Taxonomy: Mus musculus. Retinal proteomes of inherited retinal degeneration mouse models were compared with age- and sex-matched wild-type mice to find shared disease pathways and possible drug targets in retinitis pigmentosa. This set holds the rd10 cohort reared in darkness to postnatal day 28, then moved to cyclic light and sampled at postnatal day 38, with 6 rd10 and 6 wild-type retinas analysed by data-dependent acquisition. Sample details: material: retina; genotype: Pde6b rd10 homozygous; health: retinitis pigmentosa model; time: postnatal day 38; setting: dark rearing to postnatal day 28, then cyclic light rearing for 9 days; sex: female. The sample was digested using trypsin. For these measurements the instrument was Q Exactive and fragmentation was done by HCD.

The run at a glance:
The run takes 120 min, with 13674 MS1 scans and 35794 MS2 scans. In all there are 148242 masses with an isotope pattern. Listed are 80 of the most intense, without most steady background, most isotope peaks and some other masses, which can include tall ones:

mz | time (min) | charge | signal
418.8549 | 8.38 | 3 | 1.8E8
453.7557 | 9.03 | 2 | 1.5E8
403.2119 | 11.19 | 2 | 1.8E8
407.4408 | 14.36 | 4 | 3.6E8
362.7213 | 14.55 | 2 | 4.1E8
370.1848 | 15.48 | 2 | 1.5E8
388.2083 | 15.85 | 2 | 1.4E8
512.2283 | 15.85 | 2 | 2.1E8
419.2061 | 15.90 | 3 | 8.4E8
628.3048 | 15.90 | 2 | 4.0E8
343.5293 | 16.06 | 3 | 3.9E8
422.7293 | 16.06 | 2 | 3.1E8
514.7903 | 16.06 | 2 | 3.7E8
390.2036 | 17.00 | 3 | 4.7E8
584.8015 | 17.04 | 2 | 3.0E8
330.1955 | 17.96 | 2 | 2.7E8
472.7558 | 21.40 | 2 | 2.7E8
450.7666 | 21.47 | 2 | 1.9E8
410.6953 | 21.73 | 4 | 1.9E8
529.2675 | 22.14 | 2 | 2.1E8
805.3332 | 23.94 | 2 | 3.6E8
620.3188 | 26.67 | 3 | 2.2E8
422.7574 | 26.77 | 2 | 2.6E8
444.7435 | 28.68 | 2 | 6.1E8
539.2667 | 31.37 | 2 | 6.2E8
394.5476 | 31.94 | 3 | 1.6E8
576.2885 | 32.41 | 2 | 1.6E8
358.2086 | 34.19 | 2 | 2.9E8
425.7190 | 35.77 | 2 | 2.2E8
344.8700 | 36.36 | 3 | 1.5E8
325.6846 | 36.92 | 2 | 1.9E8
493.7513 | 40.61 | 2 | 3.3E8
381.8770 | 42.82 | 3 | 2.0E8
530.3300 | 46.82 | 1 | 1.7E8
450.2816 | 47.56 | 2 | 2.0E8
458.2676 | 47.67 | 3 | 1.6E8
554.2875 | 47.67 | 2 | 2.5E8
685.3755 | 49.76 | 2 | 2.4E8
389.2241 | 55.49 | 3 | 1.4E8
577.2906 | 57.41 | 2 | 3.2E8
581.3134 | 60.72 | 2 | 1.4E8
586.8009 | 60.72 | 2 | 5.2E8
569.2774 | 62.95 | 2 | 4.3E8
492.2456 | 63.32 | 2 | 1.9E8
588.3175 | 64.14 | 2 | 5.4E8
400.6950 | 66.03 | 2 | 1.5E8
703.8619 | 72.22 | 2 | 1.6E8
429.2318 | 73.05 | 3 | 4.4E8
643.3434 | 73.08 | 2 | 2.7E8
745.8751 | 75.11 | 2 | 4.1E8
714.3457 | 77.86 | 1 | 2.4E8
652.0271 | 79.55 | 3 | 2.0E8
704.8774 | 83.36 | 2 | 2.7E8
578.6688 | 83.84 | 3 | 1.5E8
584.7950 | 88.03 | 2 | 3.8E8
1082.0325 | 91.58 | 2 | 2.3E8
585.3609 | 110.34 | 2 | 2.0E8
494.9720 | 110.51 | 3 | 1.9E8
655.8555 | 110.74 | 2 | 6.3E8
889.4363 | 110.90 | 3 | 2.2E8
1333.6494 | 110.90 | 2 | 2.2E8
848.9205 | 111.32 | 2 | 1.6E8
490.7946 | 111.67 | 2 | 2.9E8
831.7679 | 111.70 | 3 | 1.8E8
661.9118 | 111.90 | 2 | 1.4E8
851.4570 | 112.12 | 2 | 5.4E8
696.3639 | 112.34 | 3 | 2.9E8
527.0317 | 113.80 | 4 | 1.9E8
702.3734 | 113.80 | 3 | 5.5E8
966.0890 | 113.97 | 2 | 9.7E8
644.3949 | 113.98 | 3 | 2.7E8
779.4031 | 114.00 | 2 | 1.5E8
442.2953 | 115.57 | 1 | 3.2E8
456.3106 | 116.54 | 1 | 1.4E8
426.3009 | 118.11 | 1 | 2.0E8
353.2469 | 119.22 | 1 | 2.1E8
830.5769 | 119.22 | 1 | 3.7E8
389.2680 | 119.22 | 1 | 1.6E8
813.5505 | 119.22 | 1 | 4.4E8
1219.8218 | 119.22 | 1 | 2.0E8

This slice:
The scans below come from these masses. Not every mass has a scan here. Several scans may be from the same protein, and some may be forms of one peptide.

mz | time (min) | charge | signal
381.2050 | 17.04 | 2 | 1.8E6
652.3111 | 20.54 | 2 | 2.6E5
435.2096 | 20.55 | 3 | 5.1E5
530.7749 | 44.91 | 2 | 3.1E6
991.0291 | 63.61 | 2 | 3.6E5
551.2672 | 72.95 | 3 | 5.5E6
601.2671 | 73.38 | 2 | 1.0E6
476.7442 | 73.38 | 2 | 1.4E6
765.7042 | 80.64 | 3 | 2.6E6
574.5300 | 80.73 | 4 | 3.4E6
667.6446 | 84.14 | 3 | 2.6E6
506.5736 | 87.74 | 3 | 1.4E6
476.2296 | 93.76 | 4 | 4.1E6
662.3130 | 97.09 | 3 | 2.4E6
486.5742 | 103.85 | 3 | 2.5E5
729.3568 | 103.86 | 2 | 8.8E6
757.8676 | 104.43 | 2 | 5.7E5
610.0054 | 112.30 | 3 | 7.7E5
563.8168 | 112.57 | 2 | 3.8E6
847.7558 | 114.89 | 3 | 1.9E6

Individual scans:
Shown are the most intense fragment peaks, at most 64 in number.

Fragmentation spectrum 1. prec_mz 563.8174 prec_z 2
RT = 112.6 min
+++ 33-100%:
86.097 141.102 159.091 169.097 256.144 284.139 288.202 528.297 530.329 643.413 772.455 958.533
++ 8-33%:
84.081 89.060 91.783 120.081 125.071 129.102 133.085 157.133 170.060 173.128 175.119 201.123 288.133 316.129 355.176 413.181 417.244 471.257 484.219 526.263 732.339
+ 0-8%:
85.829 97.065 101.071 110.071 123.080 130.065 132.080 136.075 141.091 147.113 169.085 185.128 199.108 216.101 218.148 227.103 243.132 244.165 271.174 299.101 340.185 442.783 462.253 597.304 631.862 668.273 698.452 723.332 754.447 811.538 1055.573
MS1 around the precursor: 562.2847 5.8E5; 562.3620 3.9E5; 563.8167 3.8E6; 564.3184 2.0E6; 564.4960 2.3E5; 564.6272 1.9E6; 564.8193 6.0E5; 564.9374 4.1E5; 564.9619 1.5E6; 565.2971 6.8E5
Proposed sequence: APWELLELR (near certain)
Fragment ions:
| m/z | ion |
|---|---|
| 86.097 | immonium L/I |
| 141.102 | a2 |
| 159.091 | immonium W |
| 169.097 | b2 |
| 175.119 | y1 |
| 243.132 | int EL |
| 256.144 | int PW-CO |
| 271.174 | y2-NH3 |
| 284.139 | int PW |
| 288.133 | int WE-CO |
| 288.202 | y2 |
| 316.129 | int WE |
| 355.176 | b3 |
| 413.181 | int PWE |
| 417.244 | y3 |
| 471.257 | y7-NH3^2+ |
| 484.219 | b4 |
| 526.263 | int PWEL |
| 528.297 | y8^2+ |
| 530.329 | y4 |
| 597.304 | b5 |
| 643.413 | y5 |
| 754.447 | y6-H2O |
| 772.455 | y6 |
| 958.533 | y7 |

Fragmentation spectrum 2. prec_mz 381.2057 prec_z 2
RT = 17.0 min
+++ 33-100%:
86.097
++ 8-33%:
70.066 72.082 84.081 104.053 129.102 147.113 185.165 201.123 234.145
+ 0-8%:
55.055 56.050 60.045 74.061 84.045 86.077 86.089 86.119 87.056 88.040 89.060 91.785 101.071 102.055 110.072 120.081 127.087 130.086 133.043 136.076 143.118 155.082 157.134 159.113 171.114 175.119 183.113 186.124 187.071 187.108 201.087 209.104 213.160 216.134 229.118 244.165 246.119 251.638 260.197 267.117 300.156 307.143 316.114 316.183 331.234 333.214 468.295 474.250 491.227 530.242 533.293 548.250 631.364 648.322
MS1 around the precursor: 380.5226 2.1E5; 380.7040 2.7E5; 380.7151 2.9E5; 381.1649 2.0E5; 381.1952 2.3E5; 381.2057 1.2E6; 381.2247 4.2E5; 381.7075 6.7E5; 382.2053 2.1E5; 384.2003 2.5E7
Proposed sequence: LDAEVSK (near certain)
Fragment ions:
| m/z | ion |
|---|---|
| 60.045 | immonium S |
| 72.082 | immonium V |
| 84.045 | immonium E-H2O |
| 84.081 | immonium K-NH3 |
| 86.097 | immonium L/I |
| 88.040 | immonium D |
| 102.055 | immonium E |
| 129.102 | y1-H2O |
| 130.086 | y1-NH3 |
| 147.113 | y1 |
| 159.113 | int VS-CO |
| 187.071 | int DA |
| 187.108 | int VS |
| 201.087 | int AE |
| 201.123 | a2 |
| 216.134 | y2-H2O |
| 229.118 | b2 |
| 234.145 | y2 |
| 300.156 | b3 |
| 316.114 | int DAE |
| 316.183 | y3-NH3 |
| 333.214 | y3 |
| 533.293 | y5 |
| 648.322 | y6 |

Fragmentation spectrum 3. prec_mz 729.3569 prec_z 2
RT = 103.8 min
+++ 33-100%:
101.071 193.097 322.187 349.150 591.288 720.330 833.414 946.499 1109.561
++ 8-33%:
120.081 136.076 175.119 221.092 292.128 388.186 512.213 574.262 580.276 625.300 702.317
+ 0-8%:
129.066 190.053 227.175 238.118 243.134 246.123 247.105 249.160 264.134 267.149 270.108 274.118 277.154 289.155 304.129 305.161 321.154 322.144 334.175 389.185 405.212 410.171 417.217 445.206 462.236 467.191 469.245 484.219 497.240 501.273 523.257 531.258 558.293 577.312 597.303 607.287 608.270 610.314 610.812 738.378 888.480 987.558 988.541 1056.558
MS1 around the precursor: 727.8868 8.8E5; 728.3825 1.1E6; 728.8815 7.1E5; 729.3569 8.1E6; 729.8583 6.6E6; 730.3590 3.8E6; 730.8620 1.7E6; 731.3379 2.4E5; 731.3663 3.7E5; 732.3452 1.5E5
Proposed sequence: GYQYLLEPGDFR (near certain)
Fragment ions:
| m/z | ion |
|---|---|
| 101.071 | immonium Q |
| 120.081 | immonium F |
| 136.076 | immonium Y |
| 175.119 | y1 |
| 193.097 | a2 |
| 221.092 | b2 |
| 227.175 | int LL |
| 243.134 | int LE |
| 249.160 | int YL-CO |
| 264.134 | int YQ-CO |
| 270.108 | int PGD |
| 277.154 | int YL |
| 292.128 | int YQ |
| 305.161 | y2-NH3 |
| 321.154 | a3 |
| 322.187 | y2 |
| 349.150 | b3 |
| 405.212 | int QYL |
| 484.219 | a4 |
| 512.213 | b4 |
| 574.262 | y5-NH3 |
| 591.288 | y5 |
| 597.303 | a5 |
| 607.287 | b5-H2O |
| 608.270 | b5-NH3 |
| 610.314 | y10-H2O^2+ |
| 610.812 | y10-H2O^2+ M+1 |
| 625.300 | b5 |
| 702.317 | y6-H2O |
| 720.330 | y6 |
| 738.378 | b6 |
| 833.414 | y7 |
| 946.499 | y8 |
| 1109.561 | y9 |

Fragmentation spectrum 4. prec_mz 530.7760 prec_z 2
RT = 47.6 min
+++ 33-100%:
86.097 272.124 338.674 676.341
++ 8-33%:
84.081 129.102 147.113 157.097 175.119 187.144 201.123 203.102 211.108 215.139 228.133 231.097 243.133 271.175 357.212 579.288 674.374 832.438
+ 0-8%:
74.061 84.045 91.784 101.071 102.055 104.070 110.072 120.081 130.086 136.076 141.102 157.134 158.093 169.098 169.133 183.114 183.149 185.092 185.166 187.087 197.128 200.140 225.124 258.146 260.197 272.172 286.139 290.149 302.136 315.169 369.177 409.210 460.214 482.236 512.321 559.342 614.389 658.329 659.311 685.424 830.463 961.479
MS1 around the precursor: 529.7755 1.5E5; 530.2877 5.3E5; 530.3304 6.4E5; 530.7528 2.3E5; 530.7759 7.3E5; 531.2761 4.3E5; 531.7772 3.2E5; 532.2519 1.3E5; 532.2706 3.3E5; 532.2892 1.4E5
Proposed sequence: VGDLPPGSYR (near certain)
Fragment ions:
| m/z | ion |
|---|---|
| 86.097 | immonium L/I |
| 129.102 | a2 |
| 136.076 | immonium Y |
| 157.097 | b2 |
| 158.093 | y1-NH3 |
| 175.119 | y1 |
| 272.124 | b3 |
| 286.139 | int GDL |
| 290.149 | y5^2+ |
| 338.674 | y6^2+ |
| 482.236 | y4 |
| 579.288 | y5 |
| 658.329 | y6-H2O |
| 659.311 | y6-NH3 |
| 676.341 | y6 |
| 961.479 | y9 |

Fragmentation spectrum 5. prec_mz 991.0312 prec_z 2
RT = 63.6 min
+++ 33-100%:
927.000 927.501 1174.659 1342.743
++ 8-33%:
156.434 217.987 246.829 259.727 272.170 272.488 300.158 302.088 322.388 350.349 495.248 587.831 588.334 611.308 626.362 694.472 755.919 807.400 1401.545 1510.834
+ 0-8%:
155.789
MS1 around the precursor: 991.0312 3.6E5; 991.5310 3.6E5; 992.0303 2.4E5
Proposed sequence: GAPSTGPAPAPGPTPVPASVPR (very likely)
Fragment ions:
| m/z | ion |
|---|---|
| 272.170 | y2 |
| 587.831 | y12^2+ |
| 588.334 | y12^2+ M+1 |
| 626.362 | y6 |
| 755.919 | y16^2+ |
| 807.400 | b10 |
| 927.000 | y20^2+ |
| 927.501 | y20^2+ M+1 |
| 1174.659 | y12 |
| 1342.743 | y14 |
| 1510.834 | y16 |

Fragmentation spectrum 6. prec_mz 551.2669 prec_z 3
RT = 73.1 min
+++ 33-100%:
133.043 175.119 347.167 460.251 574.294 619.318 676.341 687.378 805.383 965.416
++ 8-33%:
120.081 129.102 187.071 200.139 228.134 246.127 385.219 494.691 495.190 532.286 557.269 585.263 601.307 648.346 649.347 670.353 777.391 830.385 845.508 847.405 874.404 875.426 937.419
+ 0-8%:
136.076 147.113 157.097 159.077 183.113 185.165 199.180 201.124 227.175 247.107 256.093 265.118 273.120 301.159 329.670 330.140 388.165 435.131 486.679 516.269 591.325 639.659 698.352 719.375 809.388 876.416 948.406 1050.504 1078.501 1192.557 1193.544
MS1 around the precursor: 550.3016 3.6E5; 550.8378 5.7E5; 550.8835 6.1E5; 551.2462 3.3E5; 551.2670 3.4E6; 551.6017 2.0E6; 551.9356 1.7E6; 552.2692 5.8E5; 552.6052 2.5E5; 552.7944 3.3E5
Proposed sequence: RVEFSGEC[+57.0215]LNLGDR (near certain)
Fragment ions:
| m/z | ion |
|---|---|
| 120.081 | b2-NH3^2+ |
| 133.043 | immonium C(cam) |
| 159.077 | int GE-CO |
| 175.119 | y1 |
| 187.071 | int GE |
| 200.139 | int LN-CO |
| 228.134 | int LN |
| 273.120 | y2-NH3 |
| 301.159 | b5-H2O^2+ |
| 329.670 | b6-H2O^2+ |
| 330.140 | y3-NH3 |
| 347.167 | y3 |
| 385.219 | b3 |
| 388.165 | int C[+57.0215]LN |
| 460.251 | y4 |
| 532.286 | b4 |
| 557.269 | y5-NH3 |
| 574.294 | y5 |
| 591.325 | a5 |
| 601.307 | b5-H2O |
| 619.318 | b5 |
| 648.346 | a6 |
| 670.353 | y6-NH3 |
| 676.341 | b6 |
| 687.378 | y6 |
| 777.391 | a7 |
| 805.383 | b7 |
| 830.385 | y7-NH3 |
| 847.405 | y7 |
| 937.419 | a8 |
| 965.416 | b8 |
| 1050.504 | a9 |
| 1078.501 | b9 |

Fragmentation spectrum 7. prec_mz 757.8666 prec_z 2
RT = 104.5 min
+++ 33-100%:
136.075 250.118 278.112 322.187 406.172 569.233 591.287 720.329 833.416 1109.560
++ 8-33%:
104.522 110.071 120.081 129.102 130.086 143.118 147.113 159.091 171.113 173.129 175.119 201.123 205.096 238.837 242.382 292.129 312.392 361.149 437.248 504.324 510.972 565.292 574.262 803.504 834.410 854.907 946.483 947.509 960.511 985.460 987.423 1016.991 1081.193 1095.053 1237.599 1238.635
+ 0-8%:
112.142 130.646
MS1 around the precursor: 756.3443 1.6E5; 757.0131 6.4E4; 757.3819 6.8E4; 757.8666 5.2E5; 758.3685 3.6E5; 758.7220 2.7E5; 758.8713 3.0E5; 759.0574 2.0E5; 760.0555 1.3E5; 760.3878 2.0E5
Against scan 3, this peptide measures about 57.02 Da heavier. Shared peaks include scan 3's y1, y2, y5, y6, y7 and y9. Shifted by that mass: that scan's b2 to 278.112, b3 to 406.172, b4 to 569.233.
Proposed sequence: [+57.0215]-GYQYLLEPGDFR (likely)
Fragment ions:
| m/z | ion |
|---|---|
| 120.081 | immonium F |
| 136.075 | immonium Y |
| 175.119 | y1 |
| 250.118 | a2 |
| 278.112 | b2 |
| 292.129 | int YQ |
| 322.187 | y2 |
| 406.172 | b3 |
| 569.233 | b4 |
| 574.262 | y5-NH3 |
| 591.287 | y5 |
| 720.329 | y6 |
| 833.416 | y7 |
| 1109.560 | y9 |

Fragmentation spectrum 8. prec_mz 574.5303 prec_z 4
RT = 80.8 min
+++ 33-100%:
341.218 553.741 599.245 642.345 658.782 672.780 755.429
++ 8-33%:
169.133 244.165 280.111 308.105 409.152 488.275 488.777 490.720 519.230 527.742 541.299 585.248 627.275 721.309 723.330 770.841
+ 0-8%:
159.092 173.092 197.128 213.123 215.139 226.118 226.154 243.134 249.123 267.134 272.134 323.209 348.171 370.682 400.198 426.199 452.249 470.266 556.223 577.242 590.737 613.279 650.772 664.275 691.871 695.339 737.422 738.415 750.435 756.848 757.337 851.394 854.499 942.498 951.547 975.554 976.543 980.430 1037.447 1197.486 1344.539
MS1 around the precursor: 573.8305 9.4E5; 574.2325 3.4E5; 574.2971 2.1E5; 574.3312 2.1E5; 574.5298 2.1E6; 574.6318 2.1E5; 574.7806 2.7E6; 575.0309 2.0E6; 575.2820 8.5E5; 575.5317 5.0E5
Proposed sequence: DRQWHQEGC[+57.0215]FPVLTAEPPK (near certain)
Fragment ions:
| m/z | ion |
|---|---|
| 159.092 | immonium W |
| 169.133 | int PV-CO |
| 173.092 | int TA |
| 197.128 | int PV |
| 215.139 | int LT |
| 226.154 | y2-H2O |
| 244.165 | y2 |
| 272.134 | b2 |
| 280.111 | int C[+57.0215]F-CO |
| 308.105 | int C[+57.0215]F |
| 323.209 | y3-H2O |
| 341.218 | y3 |
| 400.198 | b3 |
| 426.199 | b6^2+ |
| 452.249 | y4-H2O |
| 470.266 | y4 |
| 490.720 | b7^2+ |
| 519.230 | b8^2+ |
| 541.299 | y5 |
| 590.737 | b9-NH3^2+ |
| 599.245 | b9^2+ |
| 642.345 | y6 |
| 664.275 | b10-NH3^2+ |
| 672.780 | b10^2+ |
| 695.339 | a5 |
| 721.309 | b11^2+ |
| 723.330 | b5 |
| 737.422 | y7-H2O |
| 755.429 | y7 |
| 770.841 | b12^2+ |
| 851.394 | b6 |
| 854.499 | y8 |
| 951.547 | y9 |
| 980.430 | b7 |
| 1037.447 | b8 |
| 1197.486 | b9 |
| 1344.539 | b10 |

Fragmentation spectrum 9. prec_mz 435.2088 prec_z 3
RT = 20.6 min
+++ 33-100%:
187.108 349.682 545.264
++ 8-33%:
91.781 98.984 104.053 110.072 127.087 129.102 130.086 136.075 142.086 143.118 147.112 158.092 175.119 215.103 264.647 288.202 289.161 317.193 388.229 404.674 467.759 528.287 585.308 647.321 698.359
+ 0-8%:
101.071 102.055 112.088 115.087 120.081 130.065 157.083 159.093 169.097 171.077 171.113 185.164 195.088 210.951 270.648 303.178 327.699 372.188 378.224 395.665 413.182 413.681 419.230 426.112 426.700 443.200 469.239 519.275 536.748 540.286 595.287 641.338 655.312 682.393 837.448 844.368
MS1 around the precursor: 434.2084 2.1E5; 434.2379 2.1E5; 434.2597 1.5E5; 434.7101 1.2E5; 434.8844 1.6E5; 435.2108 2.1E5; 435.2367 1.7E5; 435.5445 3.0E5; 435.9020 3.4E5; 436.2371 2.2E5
Proposed sequence: DVGNRDQMAAAR (near certain)
Fragment ions:
| m/z | ion |
|---|---|
| 101.071 | immonium Q |
| 104.053 | immonium M |
| 112.088 | immonium R-NH3 |
| 158.092 | y1-NH3 |
| 175.119 | y1 |
| 187.108 | a2 |
| 215.103 | b2 |
| 317.193 | y3 |
| 388.229 | y4 |
| 443.200 | int GNRD |
| 519.275 | y5 |
| 536.748 | y10-NH3^2+ |
| 545.264 | y10^2+ |

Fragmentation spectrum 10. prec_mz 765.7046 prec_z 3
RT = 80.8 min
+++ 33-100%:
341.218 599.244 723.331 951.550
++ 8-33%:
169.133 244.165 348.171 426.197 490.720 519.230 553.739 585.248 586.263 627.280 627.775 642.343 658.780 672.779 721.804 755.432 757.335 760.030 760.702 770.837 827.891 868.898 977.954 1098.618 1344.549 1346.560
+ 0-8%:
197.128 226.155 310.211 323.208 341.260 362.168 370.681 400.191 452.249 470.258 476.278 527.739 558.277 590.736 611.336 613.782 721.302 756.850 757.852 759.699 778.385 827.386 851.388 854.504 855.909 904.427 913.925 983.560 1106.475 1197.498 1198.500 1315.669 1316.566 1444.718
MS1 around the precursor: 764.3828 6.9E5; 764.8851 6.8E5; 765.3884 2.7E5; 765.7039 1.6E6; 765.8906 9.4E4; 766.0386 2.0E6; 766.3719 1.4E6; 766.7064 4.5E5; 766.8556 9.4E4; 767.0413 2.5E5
The same neutral mass as scan 8, at another charge and at about the same time. Shared peaks include that scan's b12^2+, y2, y3, y4, y6, y7, y8 and y9.
Proposed sequence: DRQWHQEGC[+57.0215]FPVLTAEPPK (near certain)
Fragment ions:
| m/z | ion |
|---|---|
| 169.133 | int PV-CO |
| 197.128 | int PV |
| 226.155 | y2-H2O |
| 244.165 | y2 |
| 310.211 | int PVL |
| 323.208 | y3-H2O |
| 341.218 | y3 |
| 362.168 | b5^2+ |
| 400.191 | b3 |
| 426.197 | b6^2+ |
| 452.249 | y4-H2O |
| 470.258 | y4 |
| 476.278 | y9^2+ |
| 490.720 | b7^2+ |
| 519.230 | b8^2+ |
| 590.736 | b9-NH3^2+ |
| 599.244 | b9^2+ |
| 611.336 | int PVLTAE |
| 642.343 | y6 |
| 672.779 | b10^2+ |
| 721.302 | b11^2+ |
| 723.331 | b5 |
| 755.432 | y7 |
| 759.699 | p-H2O^3+ |
| 760.030 | p-NH3^3+ |
| 770.837 | b12^2+ |
| 778.385 | y14-NH3^2+ |
| 827.386 | b13^2+ |
| 827.891 | b13^2+ M+1 |
| 851.388 | b6 |
| 854.504 | y8 |
| 868.898 | b14-H2O^2+ |
| 904.427 | b15-H2O^2+ |
| 951.550 | y9 |
| 977.954 | b16^2+ |
| 1098.618 | y10 |
| 1197.498 | b9 |
| 1198.500 | b9 M+1 |
| 1315.669 | y12 |
| 1344.549 | b10 |
| 1444.718 | y13 |

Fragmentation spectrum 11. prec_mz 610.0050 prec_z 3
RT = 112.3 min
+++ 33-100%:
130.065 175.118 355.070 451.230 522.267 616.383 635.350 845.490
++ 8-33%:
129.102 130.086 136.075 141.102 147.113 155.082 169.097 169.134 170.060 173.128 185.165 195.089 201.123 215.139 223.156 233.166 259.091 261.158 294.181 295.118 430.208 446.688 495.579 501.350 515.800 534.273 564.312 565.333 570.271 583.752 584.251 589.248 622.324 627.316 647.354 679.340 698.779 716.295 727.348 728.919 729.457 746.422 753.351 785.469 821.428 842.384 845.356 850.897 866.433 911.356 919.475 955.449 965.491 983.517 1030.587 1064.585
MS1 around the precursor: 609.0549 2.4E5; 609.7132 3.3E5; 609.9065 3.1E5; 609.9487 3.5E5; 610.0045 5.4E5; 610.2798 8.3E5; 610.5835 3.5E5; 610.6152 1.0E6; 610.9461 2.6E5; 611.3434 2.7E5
Proposed sequence: EELQDRLVVVLC[+57.0215]NLK (near certain)
Fragment ions:
| m/z | ion |
|---|---|
| 129.102 | y1-H2O |
| 130.086 | y1-NH3 |
| 147.113 | y1 |
| 259.091 | b2 |
| 534.273 | y4 |
| 647.354 | y5 |
| 728.919 | y12^2+ |
| 746.422 | y6 |
| 753.351 | b6-H2O |
| 845.490 | y7 |
| 866.433 | b7-H2O |
| 983.517 | b8 |

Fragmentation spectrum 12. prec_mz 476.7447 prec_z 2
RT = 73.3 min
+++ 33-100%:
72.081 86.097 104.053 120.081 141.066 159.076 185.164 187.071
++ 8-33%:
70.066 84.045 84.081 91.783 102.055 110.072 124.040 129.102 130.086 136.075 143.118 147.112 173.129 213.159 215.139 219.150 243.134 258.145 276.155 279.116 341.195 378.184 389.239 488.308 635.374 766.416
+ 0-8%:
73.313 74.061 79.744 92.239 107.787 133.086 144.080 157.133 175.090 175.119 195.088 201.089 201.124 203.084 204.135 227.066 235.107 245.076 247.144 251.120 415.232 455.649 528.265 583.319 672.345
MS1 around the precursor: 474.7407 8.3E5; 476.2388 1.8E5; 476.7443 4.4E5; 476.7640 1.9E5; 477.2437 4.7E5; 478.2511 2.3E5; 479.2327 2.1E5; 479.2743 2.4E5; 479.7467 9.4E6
Proposed sequence: GEMFVLEK (near certain)
Fragment ions:
| m/z | ion |
|---|---|
| 72.081 | immonium V |
| 84.045 | immonium E-H2O |
| 84.081 | immonium K-NH3 |
| 86.097 | immonium L/I |
| 102.055 | immonium E |
| 104.053 | immonium M |
| 120.081 | immonium F |
| 129.102 | y1-H2O |
| 130.086 | y1-NH3 |
| 147.112 | y1 |
| 159.076 | a2 |
| 185.164 | int VL-CO |
| 187.071 | b2 |
| 213.159 | int VL |
| 215.139 | int LE-CO |
| 219.150 | int FV-CO |
| 243.134 | int LE |
| 247.144 | int FV |
| 251.120 | int MF-CO |
| 258.145 | y2-H2O |
| 276.155 | y2 |
| 279.116 | int MF |
| 378.184 | int MFV |
| 389.239 | y3 |
| 488.308 | y4 |
| 635.374 | y5 |
| 766.416 | y6 |

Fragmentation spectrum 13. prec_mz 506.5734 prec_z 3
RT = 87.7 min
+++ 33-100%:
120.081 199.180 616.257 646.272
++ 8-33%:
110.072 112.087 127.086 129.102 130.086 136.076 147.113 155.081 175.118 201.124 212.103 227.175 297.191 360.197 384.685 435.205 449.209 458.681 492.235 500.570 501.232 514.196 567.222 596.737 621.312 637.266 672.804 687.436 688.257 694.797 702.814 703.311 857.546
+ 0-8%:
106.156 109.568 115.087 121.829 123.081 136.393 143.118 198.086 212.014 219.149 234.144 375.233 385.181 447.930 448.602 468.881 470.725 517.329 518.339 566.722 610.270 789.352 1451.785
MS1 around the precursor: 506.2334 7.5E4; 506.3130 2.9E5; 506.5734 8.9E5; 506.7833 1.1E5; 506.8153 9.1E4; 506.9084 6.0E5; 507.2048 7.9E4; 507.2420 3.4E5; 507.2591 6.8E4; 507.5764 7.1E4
Proposed sequence: LIVFEQENFQGR and a calcium ion in place of two protons (+37.947 Da), position not fixed by the fragments (very likely)
Fragment ions:
| m/z | ion |
|---|---|
| 112.087 | immonium R-NH3 |
| 120.081 | immonium F |
| 175.118 | y1 |
| 199.180 | a2 |
| 227.175 | b2 |
| 360.197 | y3 |
| 458.681 | y7^2+ |
| 468.881 | y11^3+ |
| 500.570 | p-H2O^3+ |
| 514.196 | y8-H2O^2+ |
| 596.737 | y9^2+ |
| 621.312 | y5 |
| 637.266 | y10-H2O^2+ |
| 646.272 | y10^2+ |
| 702.814 | y11^2+ |
| 703.311 | y11^2+ M+1 |

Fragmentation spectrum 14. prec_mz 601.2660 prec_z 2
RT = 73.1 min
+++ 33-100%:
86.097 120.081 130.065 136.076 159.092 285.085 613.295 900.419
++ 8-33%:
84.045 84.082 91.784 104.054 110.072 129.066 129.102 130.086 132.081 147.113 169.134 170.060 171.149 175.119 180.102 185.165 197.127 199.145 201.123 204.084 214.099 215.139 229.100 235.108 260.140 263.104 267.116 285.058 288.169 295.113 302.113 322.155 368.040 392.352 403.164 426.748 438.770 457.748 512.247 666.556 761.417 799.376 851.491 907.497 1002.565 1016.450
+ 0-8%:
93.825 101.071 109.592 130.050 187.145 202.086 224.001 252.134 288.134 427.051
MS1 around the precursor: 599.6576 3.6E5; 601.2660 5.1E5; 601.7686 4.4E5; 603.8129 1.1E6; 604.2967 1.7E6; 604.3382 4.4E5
Proposed sequence: WDTWTSSYR (near certain)
Fragment ions:
| m/z | ion |
|---|---|
| 136.076 | immonium Y |
| 159.092 | immonium W |
| 175.119 | y1 |
| 302.113 | b2 |
| 403.164 | b3 |
| 512.247 | y4 |
| 613.295 | y5 |
| 799.376 | y6 |
| 900.419 | y7 |

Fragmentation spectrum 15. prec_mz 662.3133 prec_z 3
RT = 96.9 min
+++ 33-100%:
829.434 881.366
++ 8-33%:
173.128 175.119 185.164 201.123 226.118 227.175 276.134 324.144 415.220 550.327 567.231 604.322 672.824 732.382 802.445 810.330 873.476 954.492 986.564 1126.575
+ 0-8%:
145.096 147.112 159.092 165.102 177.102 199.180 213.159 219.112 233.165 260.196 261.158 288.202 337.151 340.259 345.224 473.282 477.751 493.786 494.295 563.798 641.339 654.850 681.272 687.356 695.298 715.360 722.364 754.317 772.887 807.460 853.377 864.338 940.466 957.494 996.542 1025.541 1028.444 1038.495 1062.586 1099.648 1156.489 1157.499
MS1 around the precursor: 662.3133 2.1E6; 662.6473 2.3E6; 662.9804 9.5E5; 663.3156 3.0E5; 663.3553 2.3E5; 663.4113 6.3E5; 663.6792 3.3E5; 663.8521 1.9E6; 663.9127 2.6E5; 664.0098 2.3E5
Proposed sequence: HWNEWGAFQPQMQAVR (near certain)
Fragment ions:
| m/z | ion |
|---|---|
| 159.092 | immonium W |
| 175.119 | y1 |
| 219.112 | int AF |
| 226.118 | int QP |
| 276.134 | int FQ |
| 324.144 | b2 |
| 345.224 | y3 |
| 415.220 | y7^2+ |
| 473.282 | y4 |
| 567.231 | b4 |
| 604.322 | y5 |
| 715.360 | y6-NH3 |
| 732.382 | y6 |
| 810.330 | b6 |
| 829.434 | y7 |
| 853.377 | a7 |
| 864.338 | b7-NH3 |
| 881.366 | b7 |
| 940.466 | y8-NH3 |
| 957.494 | y8 |
| 1028.444 | b8 |
| 1156.489 | b9 |

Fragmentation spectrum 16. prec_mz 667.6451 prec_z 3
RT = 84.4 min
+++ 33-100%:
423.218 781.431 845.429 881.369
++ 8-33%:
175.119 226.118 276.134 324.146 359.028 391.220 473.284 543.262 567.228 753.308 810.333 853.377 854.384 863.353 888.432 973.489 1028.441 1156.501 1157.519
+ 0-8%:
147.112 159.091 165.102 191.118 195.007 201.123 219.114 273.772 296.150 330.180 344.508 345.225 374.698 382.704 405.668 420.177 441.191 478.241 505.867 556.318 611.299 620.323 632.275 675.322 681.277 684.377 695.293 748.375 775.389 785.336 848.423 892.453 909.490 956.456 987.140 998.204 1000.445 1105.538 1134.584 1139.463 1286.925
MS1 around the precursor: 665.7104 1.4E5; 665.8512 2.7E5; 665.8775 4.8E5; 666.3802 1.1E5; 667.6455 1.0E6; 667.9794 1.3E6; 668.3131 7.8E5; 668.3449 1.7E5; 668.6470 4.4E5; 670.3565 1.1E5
Against scan 15, this peptide measures about 16.00 Da heavier. The peaks in common include scan 15's b4, b6, b7, b8, b9, y1, y3 and y4. Shifted by that mass, divided by the ion's charge: scan 15's y5 to 620.323, y6 to 748.375, y7 to 845.429, y7^2+ to 423.218, y8 to 973.489.
Proposed sequence: HWNEWGAFQPQM[+15.9949]QAVR (near certain)
Fragment ions:
| m/z | ion |
|---|---|
| 159.091 | immonium W |
| 175.119 | y1 |
| 191.118 | int AF-CO |
| 219.114 | int AF |
| 226.118 | int QP |
| 276.134 | int FQ |
| 296.150 | a2 |
| 324.146 | b2 |
| 345.225 | y3 |
| 374.698 | y6^2+ |
| 391.220 | y7-CH4SO^2+ |
| 405.668 | b6^2+ |
| 420.177 | b3-H2O |
| 423.218 | y7^2+ |
| 441.191 | b7^2+ |
| 473.284 | y4 |
| 556.318 | y5-CH4SO |
| 567.228 | b4 |
| 620.323 | y5 |
| 684.377 | y6-CH4SO |
| 748.375 | y6 |
| 753.308 | b5 |
| 781.431 | y7-CH4SO |
| 810.333 | b6 |
| 845.429 | y7 |
| 853.377 | a7 |
| 854.384 | a7 M+1 |
| 863.353 | b7-H2O |
| 881.369 | b7 |
| 909.490 | y8-CH4SO |
| 956.456 | y8-NH3 |
| 973.489 | y8 |
| 1000.445 | a8 |
| 1028.441 | b8 |
| 1139.463 | b9-NH3 |
| 1156.501 | b9 |

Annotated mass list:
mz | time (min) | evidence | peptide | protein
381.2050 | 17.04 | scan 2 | LDAEVSK | Ctnna1
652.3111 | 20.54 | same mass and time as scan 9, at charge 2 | DVGNRDQMAAAR | Ctnna1
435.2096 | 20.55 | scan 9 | DVGNRDQMAAAR | Ctnna1
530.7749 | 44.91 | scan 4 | VGDLPPGSYR | Crybb1
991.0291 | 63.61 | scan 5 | GAPSTGPAPAPGPTPVPASVPR | Crybb1
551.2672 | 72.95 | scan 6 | RVEFSGEC[+57.0215]LNLGDR | Crybb1
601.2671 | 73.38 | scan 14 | WDTWTSSYR | Crybb1
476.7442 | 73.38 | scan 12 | GEMFVLEK | Crybb1
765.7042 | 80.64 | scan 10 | DRQWHQEGC[+57.0215]FPVLTAEPPK | Crybb1
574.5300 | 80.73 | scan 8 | DRQWHQEGC[+57.0215]FPVLTAEPPK | Crybb1
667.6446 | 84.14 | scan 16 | HWNEWGAFQPQM[+15.9949]QAVR | Crybb1
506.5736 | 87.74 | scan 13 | LIVFEQENFQGR, carrying a calcium ion in place of two protons (+37.947 Da) at an undetermined site | Crybb1
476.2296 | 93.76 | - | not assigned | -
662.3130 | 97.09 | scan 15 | HWNEWGAFQPQMQAVR | Crybb1
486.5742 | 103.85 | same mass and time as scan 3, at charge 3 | GYQYLLEPGDFR | Crybb1
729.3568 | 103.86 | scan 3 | GYQYLLEPGDFR | Crybb1
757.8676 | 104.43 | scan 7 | [+57.0215]-GYQYLLEPGDFR (uncertain) | Crybb1, if the peptide is right
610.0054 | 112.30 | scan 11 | EELQDRLVVVLC[+57.0215]NLK | Yars1
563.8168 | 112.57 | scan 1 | APWELLELR | Yars1
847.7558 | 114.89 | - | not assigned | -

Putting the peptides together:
- Scans 1 and 11: 2 peptides of Tyrosine--tRNA ligase, cytoplasmic (Yars1, Q91WQ3). These scans cover residues 85-93 and 413-427 of its 528 residues.
- Scans 2 and 9: 2 peptides of Catenin alpha-1 (Ctnna1, P26231). These scans cover residues 200-211 and 698-704 of its 906 residues.
- Scans 3, 4, 5, 6, 8, 10, 12, 13, 14, 15 and 16: 9 peptides of Beta-crystallin B1 (Crybb1, Q9WVJ5). These scans cover residues 23-44, 49-84, 109-116, 122-130, 201-228 and 232-250 of its 250 residues. Scan 7 may belong here too.